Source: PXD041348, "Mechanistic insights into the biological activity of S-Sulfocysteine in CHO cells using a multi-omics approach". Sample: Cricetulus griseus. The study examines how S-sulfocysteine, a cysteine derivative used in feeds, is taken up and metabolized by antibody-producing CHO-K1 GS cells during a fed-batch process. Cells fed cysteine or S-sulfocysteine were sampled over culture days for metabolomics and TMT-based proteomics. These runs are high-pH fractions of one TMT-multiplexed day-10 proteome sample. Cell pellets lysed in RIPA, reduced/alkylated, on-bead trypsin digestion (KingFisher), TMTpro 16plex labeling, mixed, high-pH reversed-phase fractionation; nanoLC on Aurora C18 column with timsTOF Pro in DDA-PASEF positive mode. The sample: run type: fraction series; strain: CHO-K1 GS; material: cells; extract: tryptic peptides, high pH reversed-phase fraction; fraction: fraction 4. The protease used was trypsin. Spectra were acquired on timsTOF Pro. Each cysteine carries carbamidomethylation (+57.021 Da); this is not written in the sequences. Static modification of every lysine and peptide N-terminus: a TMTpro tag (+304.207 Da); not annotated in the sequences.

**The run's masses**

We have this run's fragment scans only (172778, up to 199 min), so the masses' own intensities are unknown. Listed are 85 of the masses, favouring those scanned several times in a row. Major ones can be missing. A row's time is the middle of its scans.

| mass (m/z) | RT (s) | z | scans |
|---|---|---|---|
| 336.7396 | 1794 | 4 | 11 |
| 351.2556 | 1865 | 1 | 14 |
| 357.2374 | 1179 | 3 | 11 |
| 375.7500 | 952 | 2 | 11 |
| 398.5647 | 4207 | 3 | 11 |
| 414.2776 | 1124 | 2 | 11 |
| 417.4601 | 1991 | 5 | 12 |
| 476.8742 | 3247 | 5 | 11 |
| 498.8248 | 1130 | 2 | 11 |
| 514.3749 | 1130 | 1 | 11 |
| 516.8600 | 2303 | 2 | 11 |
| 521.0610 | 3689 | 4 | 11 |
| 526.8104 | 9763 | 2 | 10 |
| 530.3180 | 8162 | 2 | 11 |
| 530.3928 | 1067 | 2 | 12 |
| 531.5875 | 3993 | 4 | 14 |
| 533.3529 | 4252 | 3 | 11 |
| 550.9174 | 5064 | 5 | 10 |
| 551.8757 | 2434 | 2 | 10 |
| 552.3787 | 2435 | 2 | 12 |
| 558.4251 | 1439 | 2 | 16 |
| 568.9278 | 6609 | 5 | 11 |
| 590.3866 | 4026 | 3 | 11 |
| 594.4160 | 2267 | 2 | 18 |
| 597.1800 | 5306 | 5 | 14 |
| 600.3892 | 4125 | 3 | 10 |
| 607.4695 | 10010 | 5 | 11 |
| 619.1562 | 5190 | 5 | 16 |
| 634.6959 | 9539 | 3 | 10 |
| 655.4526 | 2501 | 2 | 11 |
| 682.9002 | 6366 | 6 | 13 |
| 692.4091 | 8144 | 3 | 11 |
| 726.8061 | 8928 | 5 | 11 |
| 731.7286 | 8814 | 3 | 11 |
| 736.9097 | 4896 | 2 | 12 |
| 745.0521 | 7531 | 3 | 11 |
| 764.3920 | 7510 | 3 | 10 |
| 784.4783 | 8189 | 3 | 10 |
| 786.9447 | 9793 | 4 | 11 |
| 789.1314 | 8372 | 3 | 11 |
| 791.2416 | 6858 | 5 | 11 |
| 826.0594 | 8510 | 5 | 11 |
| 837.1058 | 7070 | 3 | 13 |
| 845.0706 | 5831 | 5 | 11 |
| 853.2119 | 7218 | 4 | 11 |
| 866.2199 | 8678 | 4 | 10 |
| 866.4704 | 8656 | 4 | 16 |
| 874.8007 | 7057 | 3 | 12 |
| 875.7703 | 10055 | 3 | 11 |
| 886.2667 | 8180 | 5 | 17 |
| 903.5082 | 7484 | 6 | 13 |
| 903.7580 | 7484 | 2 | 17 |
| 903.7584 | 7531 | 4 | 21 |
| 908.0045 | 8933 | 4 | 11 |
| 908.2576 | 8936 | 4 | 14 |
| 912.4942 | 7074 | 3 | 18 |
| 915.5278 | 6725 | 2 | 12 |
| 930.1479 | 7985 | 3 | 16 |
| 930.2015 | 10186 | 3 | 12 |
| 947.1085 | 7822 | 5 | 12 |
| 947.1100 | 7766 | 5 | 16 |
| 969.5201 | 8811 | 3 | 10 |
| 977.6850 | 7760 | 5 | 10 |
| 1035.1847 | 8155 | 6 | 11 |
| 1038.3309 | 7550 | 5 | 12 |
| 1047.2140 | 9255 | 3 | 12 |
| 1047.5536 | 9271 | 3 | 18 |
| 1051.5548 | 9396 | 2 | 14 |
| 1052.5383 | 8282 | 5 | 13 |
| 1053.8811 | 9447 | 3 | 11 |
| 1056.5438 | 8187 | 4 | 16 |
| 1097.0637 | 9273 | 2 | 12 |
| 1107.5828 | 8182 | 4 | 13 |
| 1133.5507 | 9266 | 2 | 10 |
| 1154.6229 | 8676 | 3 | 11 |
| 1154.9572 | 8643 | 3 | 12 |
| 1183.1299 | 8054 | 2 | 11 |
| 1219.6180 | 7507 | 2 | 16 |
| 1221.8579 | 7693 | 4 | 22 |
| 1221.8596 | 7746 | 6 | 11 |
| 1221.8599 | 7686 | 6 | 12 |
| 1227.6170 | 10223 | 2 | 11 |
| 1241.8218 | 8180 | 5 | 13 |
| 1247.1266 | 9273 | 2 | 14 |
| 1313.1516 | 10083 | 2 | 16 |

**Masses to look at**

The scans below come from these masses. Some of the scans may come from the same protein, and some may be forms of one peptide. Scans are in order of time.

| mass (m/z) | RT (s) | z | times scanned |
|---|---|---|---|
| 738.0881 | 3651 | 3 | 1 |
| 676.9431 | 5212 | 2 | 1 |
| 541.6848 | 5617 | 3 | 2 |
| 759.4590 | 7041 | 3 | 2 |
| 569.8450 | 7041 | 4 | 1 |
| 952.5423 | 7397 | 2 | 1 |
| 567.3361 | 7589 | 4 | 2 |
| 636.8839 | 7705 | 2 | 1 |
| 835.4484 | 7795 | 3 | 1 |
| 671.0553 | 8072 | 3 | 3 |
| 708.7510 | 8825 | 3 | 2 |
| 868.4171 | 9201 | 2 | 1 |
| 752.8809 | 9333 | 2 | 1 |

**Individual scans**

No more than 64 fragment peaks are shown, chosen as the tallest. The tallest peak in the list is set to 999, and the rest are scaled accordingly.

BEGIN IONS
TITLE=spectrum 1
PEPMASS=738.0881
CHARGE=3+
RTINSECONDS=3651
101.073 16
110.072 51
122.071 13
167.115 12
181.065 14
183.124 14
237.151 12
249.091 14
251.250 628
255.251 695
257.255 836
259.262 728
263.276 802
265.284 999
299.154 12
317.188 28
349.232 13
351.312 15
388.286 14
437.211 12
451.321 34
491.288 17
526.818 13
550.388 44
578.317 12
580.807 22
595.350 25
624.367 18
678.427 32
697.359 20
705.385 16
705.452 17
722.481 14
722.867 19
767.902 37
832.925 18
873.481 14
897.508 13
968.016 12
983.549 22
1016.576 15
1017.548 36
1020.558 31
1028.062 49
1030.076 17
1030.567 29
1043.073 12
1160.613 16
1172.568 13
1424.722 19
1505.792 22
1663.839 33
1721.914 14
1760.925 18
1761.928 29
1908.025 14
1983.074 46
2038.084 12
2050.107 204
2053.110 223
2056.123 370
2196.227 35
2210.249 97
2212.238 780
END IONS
Peak assignments: prec = 2212.238, H immonium = 110.072, y2 = 550.388, b7++ = 767.902, y1 = 451.321, b9 = 1761.928, b4++ = 595.350, y7++ = 580.807, b1 = 491.288, y7 = 1160.613, b3++ = 526.818
Suggested sequence: WKEHGCQQVK
P(correct): 90%
Protein: Protein-glutamine gamma-glutamyltransferase 2 (Tgm2, G3GXZ0)

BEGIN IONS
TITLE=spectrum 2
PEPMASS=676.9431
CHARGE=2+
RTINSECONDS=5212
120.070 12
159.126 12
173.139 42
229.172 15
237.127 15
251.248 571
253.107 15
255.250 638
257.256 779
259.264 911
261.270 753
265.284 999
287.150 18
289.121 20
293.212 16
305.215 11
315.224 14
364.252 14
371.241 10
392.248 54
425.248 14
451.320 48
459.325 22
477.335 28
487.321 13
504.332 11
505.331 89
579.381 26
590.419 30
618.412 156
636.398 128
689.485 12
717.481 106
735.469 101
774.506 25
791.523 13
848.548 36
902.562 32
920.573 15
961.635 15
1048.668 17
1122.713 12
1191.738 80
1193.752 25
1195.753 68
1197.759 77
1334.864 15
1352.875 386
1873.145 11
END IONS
Peak assignments: prec = 1352.875, b3 = 618.412, y3 = 636.398, b4 = 717.481, y4 = 735.469, b2 = 505.331, b1 = 392.248, y1 = 451.320, y5 = 848.548, b6 = 902.562, a3 = 590.419, a2 = 477.335, y2 = 579.381, b5 = 774.506, y6 = 961.635, a1 = 364.252, b2-H2O = 487.321, a4 = 689.485, cleaved tag = 305.215
Suggested sequence: SLIVGQK
P(correct): 90%
Protein: Protein-glutamine gamma-glutamyltransferase 2 (Tgm2, G3GXZ0)

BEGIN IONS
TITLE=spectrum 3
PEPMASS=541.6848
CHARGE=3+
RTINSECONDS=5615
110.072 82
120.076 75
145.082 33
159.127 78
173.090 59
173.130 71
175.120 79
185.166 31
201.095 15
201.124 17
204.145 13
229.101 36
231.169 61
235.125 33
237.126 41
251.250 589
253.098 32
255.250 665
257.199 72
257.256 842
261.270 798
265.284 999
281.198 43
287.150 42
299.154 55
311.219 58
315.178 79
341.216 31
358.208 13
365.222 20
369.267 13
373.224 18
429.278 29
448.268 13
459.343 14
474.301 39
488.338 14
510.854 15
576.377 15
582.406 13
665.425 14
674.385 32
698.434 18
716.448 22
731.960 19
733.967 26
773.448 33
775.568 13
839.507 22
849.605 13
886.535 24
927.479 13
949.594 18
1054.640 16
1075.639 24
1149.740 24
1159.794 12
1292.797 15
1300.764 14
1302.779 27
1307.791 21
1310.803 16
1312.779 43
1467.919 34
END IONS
Peak assignments: y1 = 175.120, y4 = 474.301, y7 = 773.448, y6 = 674.385, b5 = 1149.740, y8 = 886.535, b8-NH3++ = 716.448, b4++ = 510.854, b1++ = 369.267, y3-NH3 = 358.208
Suggested sequence: KLVAEVSLR
P(correct): 90%
Protein: Protein-glutamine gamma-glutamyltransferase 2 (Tgm2, G3GXZ0)

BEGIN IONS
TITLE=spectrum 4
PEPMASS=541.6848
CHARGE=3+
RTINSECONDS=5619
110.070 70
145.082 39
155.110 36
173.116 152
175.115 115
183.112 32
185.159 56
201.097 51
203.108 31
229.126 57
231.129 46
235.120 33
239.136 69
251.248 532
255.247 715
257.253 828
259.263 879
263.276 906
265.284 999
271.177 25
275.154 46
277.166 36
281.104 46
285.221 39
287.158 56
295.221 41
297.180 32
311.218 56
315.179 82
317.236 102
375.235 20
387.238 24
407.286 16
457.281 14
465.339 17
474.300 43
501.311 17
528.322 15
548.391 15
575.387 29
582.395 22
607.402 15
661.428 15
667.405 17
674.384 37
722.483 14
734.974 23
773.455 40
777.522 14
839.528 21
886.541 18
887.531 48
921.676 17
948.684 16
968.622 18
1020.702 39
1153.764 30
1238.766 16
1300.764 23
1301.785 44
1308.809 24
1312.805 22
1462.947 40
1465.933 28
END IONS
The same precursor as scan 3 and at about the same time. The peaks in common include scan 3's y4, y6, y7 and y8.
Peak assignments: y4 = 474.300, y7 = 773.455, b4 = 1020.702, y6 = 674.384, b5++ = 575.387, y2-NH3 = 271.177, y3 = 375.235, y8 = 886.541, a3 = 921.676, y4-NH3 = 457.281
Suggested sequence: KLVAEVSLR
P(correct): 90%
Protein: Protein-glutamine gamma-glutamyltransferase 2 (Tgm2, G3GXZ0)

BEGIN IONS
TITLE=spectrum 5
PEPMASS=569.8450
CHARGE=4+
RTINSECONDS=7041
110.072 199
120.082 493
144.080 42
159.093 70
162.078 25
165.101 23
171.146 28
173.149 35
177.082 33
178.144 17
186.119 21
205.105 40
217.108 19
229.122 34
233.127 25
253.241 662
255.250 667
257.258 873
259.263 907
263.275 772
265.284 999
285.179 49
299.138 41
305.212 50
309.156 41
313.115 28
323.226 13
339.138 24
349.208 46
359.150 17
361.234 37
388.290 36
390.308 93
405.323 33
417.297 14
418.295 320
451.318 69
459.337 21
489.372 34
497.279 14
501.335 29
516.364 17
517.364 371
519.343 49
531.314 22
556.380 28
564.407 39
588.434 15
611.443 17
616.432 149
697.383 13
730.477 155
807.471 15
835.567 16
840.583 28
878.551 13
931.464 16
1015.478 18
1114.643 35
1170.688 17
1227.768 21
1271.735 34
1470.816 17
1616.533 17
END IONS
Peak assignments: F immonium = 120.082, b2 = 517.364, b1 = 418.295, b4 = 730.477, b3 = 616.432, a1 = 390.308, y1 = 451.318, cleaved tag = 305.212, y2 = 564.407, a2 = 489.372, a3 = 588.434
Suggested sequence: LVVNFQCDKLK
P(correct): 99%
Protein: Protein-glutamine gamma-glutamyltransferase 2 (Tgm2, G3GXZ0)

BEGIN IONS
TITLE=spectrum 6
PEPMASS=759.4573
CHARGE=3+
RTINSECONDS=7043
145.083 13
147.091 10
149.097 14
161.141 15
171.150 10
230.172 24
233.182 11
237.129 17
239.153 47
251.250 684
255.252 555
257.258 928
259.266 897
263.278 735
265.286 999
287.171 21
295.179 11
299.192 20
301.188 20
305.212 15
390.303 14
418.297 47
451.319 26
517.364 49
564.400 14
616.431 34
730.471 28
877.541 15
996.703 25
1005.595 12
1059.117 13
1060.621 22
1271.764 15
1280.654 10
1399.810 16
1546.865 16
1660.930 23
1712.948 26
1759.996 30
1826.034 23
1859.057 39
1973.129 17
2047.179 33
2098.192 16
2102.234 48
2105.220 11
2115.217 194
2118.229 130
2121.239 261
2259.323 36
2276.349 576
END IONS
The same neutral mass as scan 5, in a different charge state and at about the same time. Recurring here: scan 5's b1, b2, b3, b4, y1 and y2.
Peak assignments: prec = 2276.349, b2 = 517.364, b1 = 418.297, y10 = 1859.057, b3 = 616.431, y9 = 1759.996, b4 = 730.471, b9 = 1712.948, y1 = 451.319, y3 = 996.703, b10 = 1826.034, y8 = 1660.930, y6 = 1399.810, y7 = 1546.865, y5 = 1271.764, b5 = 877.541, cleaved tag = 305.212, a1 = 390.303, y2 = 564.400, b6 = 1005.595, b8 = 1280.654
Suggested sequence: LVVNFQCDKLK
P(correct): 90%
Protein: Protein-glutamine gamma-glutamyltransferase 2 (Tgm2, G3GXZ0)

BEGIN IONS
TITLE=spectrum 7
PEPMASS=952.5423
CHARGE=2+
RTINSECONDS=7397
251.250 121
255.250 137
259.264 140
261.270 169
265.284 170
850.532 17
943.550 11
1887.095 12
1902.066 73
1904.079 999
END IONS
Peak assignments: prec = 1904.079, y6 = 850.532, prec-H2O++ = 943.550
Suggested sequence: CIFTVEGAGLTK
P(correct): 60%
Protein: Protein-glutamine gamma-glutamyltransferase 2 (Tgm2, G3GXZ0), if the peptide is right

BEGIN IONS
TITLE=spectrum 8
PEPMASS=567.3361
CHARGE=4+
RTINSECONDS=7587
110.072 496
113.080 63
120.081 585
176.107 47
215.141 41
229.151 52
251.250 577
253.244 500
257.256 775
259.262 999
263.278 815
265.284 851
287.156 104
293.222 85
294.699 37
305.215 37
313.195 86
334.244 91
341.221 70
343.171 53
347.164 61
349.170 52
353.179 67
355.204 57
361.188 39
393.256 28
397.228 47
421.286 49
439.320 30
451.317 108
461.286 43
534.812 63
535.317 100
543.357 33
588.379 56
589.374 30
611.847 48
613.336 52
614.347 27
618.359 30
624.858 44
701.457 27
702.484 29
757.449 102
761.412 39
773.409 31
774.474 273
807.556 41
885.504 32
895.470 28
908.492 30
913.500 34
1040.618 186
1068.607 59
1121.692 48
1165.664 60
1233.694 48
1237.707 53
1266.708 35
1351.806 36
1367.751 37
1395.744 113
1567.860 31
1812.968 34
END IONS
Peak assignments: F immonium = 120.081, H immonium = 110.072, b4 = 774.474, a6 = 1040.618, b9 = 1395.744, y1 = 451.317, b4-NH3 = 757.449, b6++ = 534.812, b7 = 1165.664, b6 = 1068.607, y2 = 588.379, b8-H2O++ = 624.858, a9 = 1367.751, cleaved tag = 305.215, b8 = 1266.708, b2-NH3 = 543.357, b13++ = 908.492, y3 = 701.457
Suggested sequence: VRVDFFPTEIGLHK
P(correct): 99%
Protein: Protein-glutamine gamma-glutamyltransferase 2 (Tgm2, G3GXZ0)

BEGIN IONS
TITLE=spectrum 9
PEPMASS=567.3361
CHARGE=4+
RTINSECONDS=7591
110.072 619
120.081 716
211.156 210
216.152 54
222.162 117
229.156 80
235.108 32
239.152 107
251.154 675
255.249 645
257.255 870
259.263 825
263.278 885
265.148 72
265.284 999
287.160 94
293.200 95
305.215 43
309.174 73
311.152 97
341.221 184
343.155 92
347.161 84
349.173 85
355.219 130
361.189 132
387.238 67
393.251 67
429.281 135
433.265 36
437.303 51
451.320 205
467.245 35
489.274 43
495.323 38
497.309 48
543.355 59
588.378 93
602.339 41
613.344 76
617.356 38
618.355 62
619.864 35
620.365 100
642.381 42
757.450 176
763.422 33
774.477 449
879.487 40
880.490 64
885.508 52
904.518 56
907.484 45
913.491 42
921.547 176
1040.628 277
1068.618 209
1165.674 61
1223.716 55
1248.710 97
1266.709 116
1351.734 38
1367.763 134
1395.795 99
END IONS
Same precursor as scan 8 and at about the same time. Shared peaks include that scan's b4, b6, b7, b8, y1 and y2.
Peak assignments: F immonium = 120.081, H immonium = 110.072, b4 = 774.477, b6 = 1068.618, y1 = 451.320, b5 = 921.547, b4-NH3 = 757.450, b8 = 1266.709, b8-H2O = 1248.710, y2 = 588.378, b7 = 1165.674, b2-NH3 = 543.355, b5-NH3 = 904.518, cleaved tag = 305.215
Suggested sequence: VRVDFFPTEIGLHK
P(correct): 99%
Protein: Protein-glutamine gamma-glutamyltransferase 2 (Tgm2, G3GXZ0)

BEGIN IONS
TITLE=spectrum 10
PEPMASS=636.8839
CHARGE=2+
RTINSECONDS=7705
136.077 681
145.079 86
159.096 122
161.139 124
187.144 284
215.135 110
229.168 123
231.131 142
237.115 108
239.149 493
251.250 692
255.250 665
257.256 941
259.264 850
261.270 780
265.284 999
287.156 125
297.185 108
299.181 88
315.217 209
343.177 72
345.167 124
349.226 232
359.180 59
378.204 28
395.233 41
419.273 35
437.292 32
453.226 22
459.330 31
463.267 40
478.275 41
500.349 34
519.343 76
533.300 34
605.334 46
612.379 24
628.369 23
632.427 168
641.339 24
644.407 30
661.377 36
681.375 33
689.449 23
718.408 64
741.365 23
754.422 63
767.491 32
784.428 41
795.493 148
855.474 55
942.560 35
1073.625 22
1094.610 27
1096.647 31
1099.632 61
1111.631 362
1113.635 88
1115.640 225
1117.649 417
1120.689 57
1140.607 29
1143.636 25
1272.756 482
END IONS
Peak assignments: Y immonium = 136.077, prec = 1272.756, b3 = 632.427, b4 = 795.493, y4-NH3++ = 231.131, b2 = 519.343, y6 = 754.422, y7 = 855.474, y4 = 478.275, b5 = 942.560, a4 = 767.491, y5 = 641.339, prec-NH3++ = 628.369
Suggested sequence: LTLYFVGR
P(correct): 90%
Protein: Protein-glutamine gamma-glutamyltransferase 2 (Tgm2, G3GXZ0)

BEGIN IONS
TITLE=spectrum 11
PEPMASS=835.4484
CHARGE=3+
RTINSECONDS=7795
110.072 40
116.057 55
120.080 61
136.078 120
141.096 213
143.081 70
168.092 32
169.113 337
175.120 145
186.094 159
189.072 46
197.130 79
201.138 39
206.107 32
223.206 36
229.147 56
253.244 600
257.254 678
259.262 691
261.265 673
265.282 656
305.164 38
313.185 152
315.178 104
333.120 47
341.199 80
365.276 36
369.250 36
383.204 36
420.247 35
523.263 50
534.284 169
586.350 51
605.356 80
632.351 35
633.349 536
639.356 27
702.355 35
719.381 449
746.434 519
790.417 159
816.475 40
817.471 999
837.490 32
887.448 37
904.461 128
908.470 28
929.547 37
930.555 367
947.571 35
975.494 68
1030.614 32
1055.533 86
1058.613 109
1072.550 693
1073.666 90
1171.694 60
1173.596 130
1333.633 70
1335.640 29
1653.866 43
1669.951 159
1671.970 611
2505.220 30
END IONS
Peak assignments: b5 = 817.471, y10 = 1072.550, b3 = 633.349, b4 = 746.434, y6 = 719.381, b6 = 930.555, b2 = 534.284, y7 = 790.417, int. ALQ = 313.185, y1 = 175.120, y11 = 1173.596, y8 = 904.461, b7 = 1058.613, y10-NH3 = 1055.533, a3 = 605.356, y12 = 1333.633, y9 = 975.494, b8 = 1171.694, y4 = 523.263, y6-NH3 = 702.355, a7 = 1030.614
Suggested sequence: DNVLALQLCTPANAPVGQYR
P(correct): 99%
Protein: Protein-glutamine gamma-glutamyltransferase 2 (Tgm2, G3GXZ0)

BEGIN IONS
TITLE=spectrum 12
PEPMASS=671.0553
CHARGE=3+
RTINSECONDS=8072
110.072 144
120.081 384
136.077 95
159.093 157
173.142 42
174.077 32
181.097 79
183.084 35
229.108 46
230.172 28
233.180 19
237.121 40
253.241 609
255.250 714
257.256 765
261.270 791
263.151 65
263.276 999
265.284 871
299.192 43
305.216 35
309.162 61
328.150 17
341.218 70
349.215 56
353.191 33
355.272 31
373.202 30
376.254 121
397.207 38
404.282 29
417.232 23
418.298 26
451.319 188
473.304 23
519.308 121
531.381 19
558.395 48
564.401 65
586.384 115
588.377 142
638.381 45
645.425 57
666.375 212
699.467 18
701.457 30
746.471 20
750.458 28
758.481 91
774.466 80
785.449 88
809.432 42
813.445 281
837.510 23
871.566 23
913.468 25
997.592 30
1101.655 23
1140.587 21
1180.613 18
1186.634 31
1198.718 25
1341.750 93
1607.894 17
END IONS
Against scan 8, the neutral mass is about 255.17 Da lighter. Recurring here: scan 8's y1, y2 and y3. Shifted by that mass: scan 8's b4 to 519.308 (b2 here), b6 to 813.445 (b4 here), b9 to 1140.587 (b7 here).
Peak assignments: F immonium = 120.081, b4 = 813.445, b3 = 666.375, y1 = 451.319, H immonium = 110.072, y2 = 588.377, b2 = 519.308, y4 = 758.481, a4 = 785.449, a3 = 638.381, cleaved tag = 305.216, y3 = 701.457, b1 = 404.282, y8 = 1198.718, y5 = 871.566, y7 = 1101.655, b7 = 1140.587, int. PTE = 328.150
Suggested sequence: VDFFPTEIGLHK
P(correct): 99%
Protein: Protein-glutamine gamma-glutamyltransferase 2 (Tgm2, G3GXZ0)

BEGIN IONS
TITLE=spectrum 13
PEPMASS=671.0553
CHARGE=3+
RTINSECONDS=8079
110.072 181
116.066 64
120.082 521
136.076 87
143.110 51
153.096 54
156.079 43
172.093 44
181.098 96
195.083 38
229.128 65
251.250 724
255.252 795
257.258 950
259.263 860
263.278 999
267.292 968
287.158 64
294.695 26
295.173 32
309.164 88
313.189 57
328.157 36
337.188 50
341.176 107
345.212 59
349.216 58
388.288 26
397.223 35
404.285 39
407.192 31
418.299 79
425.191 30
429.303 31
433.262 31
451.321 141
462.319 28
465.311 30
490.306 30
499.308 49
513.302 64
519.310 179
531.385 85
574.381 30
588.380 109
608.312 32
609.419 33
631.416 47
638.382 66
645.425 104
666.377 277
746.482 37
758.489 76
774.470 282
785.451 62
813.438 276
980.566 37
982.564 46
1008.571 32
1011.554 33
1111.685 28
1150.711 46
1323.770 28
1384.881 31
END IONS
The same precursor as scan 12 and at about the same time. Recurring here: scan 12's b1, b2, b3, b4, y1, y2 and y4.
Peak assignments: F immonium = 120.082, b3 = 666.377, b4 = 813.438, H immonium = 110.072, b2 = 519.310, y1 = 451.321, y2 = 588.380, y4 = 758.489, a3 = 638.382, a4 = 785.451, b1 = 404.285, b6 = 1011.554, y2++ = 294.695
Suggested sequence: VDFFPTEIGLHK
P(correct): 99%
Protein: Protein-glutamine gamma-glutamyltransferase 2 (Tgm2, G3GXZ0)

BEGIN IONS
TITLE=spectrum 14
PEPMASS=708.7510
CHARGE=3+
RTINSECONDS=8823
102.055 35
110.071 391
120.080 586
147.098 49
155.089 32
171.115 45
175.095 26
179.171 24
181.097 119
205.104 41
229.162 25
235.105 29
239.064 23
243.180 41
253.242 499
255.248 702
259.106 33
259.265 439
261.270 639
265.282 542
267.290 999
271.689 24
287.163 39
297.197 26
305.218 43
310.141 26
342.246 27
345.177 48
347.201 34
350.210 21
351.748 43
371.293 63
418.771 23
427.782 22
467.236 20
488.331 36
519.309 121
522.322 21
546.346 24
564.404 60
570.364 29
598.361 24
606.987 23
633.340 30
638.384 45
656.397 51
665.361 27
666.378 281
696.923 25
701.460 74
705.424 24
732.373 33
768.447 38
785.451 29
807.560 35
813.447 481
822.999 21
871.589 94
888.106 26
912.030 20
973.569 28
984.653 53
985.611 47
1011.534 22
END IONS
Against scan 12, the neutral mass is about 113.09 Da heavier. Recurring here: scan 12's b2, b3 and b4. Moved by the same mass: that scan's y1 to 564.404 (y2 here), y2 to 701.460 (y3 here), y5 to 984.653 (y6 here).
Peak assignments: F immonium = 120.080, b4 = 813.447, H immonium = 110.071, b3 = 666.378, b2 = 519.309, y3 = 701.460, y2 = 564.404, y6 = 984.653, y9++ = 656.397, a3 = 638.384, E immonium = 102.055, a4 = 785.451
Suggested sequence: VDFFPTEIGLHKL
P(correct): 99%
Protein: Protein-glutamine gamma-glutamyltransferase 2 (Tgm2, G3GXZ0)

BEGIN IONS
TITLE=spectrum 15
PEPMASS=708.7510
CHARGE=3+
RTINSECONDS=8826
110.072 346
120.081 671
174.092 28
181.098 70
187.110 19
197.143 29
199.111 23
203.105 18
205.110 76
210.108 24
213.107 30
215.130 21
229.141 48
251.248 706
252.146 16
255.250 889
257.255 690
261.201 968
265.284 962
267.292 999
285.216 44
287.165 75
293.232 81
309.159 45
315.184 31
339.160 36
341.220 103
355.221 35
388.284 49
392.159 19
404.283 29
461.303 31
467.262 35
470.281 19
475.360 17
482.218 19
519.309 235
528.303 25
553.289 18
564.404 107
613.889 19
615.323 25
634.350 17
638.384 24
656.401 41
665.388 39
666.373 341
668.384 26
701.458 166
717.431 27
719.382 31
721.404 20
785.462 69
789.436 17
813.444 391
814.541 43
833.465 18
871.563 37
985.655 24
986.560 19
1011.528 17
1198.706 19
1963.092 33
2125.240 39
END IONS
Same precursor as scan 14 and at about the same time. The peaks in common include scan 14's b2, b3, b4, y2, y3 and y9++.
Peak assignments: F immonium = 120.081, b4 = 813.444, H immonium = 110.072, b3 = 666.373, b2 = 519.309, y3 = 701.458, y2 = 564.404, y4 = 814.541, y9++ = 656.401, y5 = 871.563, b1 = 404.283, a3 = 638.384, b6 = 1011.528
Suggested sequence: VDFFPTEIGLHKL
P(correct): 99%
Protein: Protein-glutamine gamma-glutamyltransferase 2 (Tgm2, G3GXZ0)

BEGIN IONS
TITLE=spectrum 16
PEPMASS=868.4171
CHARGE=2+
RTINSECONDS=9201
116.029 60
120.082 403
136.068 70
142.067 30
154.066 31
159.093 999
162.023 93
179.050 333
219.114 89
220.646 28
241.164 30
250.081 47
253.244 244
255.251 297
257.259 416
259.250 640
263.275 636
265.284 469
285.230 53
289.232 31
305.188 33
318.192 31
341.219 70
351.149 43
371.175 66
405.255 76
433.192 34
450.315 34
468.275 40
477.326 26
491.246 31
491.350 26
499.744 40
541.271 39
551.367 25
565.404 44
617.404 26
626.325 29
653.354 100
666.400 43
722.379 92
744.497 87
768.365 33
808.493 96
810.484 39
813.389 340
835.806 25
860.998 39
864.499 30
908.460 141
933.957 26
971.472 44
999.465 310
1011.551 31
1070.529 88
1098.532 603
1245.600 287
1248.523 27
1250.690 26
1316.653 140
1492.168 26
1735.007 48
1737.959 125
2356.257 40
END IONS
Peak assignments: W immonium = 159.093, b6 = 1098.532, F immonium = 120.082, b4 = 813.389, y1 = 179.050, b5 = 999.465, b7 = 1245.600, b8 = 1316.653, b3 = 653.354, int. FA = 219.114, y2 = 250.081, a5 = 971.472, b1 = 468.275
Suggested sequence: YGQCWVFAAVAC
P(correct): 99%
Protein: Protein-glutamine gamma-glutamyltransferase 2 (Tgm2, G3GXZ0)

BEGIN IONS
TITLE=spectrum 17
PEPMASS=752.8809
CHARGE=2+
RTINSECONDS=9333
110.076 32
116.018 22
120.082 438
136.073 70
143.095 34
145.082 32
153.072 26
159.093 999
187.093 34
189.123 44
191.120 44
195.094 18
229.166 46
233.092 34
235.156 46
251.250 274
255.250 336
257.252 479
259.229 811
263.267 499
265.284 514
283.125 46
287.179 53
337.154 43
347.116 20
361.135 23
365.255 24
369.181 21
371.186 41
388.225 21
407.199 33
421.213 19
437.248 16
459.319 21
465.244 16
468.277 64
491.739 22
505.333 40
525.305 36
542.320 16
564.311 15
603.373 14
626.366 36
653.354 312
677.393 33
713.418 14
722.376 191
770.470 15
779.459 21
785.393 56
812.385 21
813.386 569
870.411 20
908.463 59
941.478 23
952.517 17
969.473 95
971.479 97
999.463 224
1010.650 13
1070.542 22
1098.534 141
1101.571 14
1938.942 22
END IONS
Against scan 16, the neutral mass is about 231.07 Da lighter. Recurring here: scan 16's b1, b3, b4, b5 and b6.
Peak assignments: W immonium = 159.093, b4 = 813.386, F immonium = 120.082, b3 = 653.354, b5 = 999.463, b6 = 1098.534, Y immonium = 136.073, b1 = 468.277, a4 = 785.393, y2 = 189.123, a6 = 1070.542
Suggested sequence: YGQCWVFAAV
P(correct): 99%
Protein: Protein-glutamine gamma-glutamyltransferase 2 (Tgm2, G3GXZ0)

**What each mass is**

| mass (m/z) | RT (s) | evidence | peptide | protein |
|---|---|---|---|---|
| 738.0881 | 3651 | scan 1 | WKEHGCQQVK | Tgm2 |
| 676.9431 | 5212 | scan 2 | SLIVGQK | Tgm2 |
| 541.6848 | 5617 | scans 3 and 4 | KLVAEVSLR | Tgm2 |
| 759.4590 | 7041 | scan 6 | LVVNFQCDKLK | Tgm2 |
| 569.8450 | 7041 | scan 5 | LVVNFQCDKLK | Tgm2 |
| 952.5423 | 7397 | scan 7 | CIFTVEGAGLTK (uncertain) | Tgm2, if the peptide is right |
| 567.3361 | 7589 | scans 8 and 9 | VRVDFFPTEIGLHK | Tgm2 |
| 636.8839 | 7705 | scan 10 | LTLYFVGR | Tgm2 |
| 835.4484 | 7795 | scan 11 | DNVLALQLCTPANAPVGQYR | Tgm2 |
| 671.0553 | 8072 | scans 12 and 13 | VDFFPTEIGLHK | Tgm2 |
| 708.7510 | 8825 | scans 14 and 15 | VDFFPTEIGLHKL | Tgm2 |
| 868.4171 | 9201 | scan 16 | YGQCWVFAAVAC | Tgm2 |
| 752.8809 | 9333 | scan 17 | YGQCWVFAAV | Tgm2 |

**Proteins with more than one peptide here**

- Scans 1, 2, 3, 4, 5, 6, 8, 9, 10, 11, 12, 13, 14, 15, 16 and 17: 11 peptides of Protein-glutamine gamma-glutamyltransferase 2 (Tgm2, G3GXZ0). These scans cover residues 41-48, 97-116, 264-285, 419-425, 601-609 and 649-673 of its 686 residues. Scan 7 may belong here too.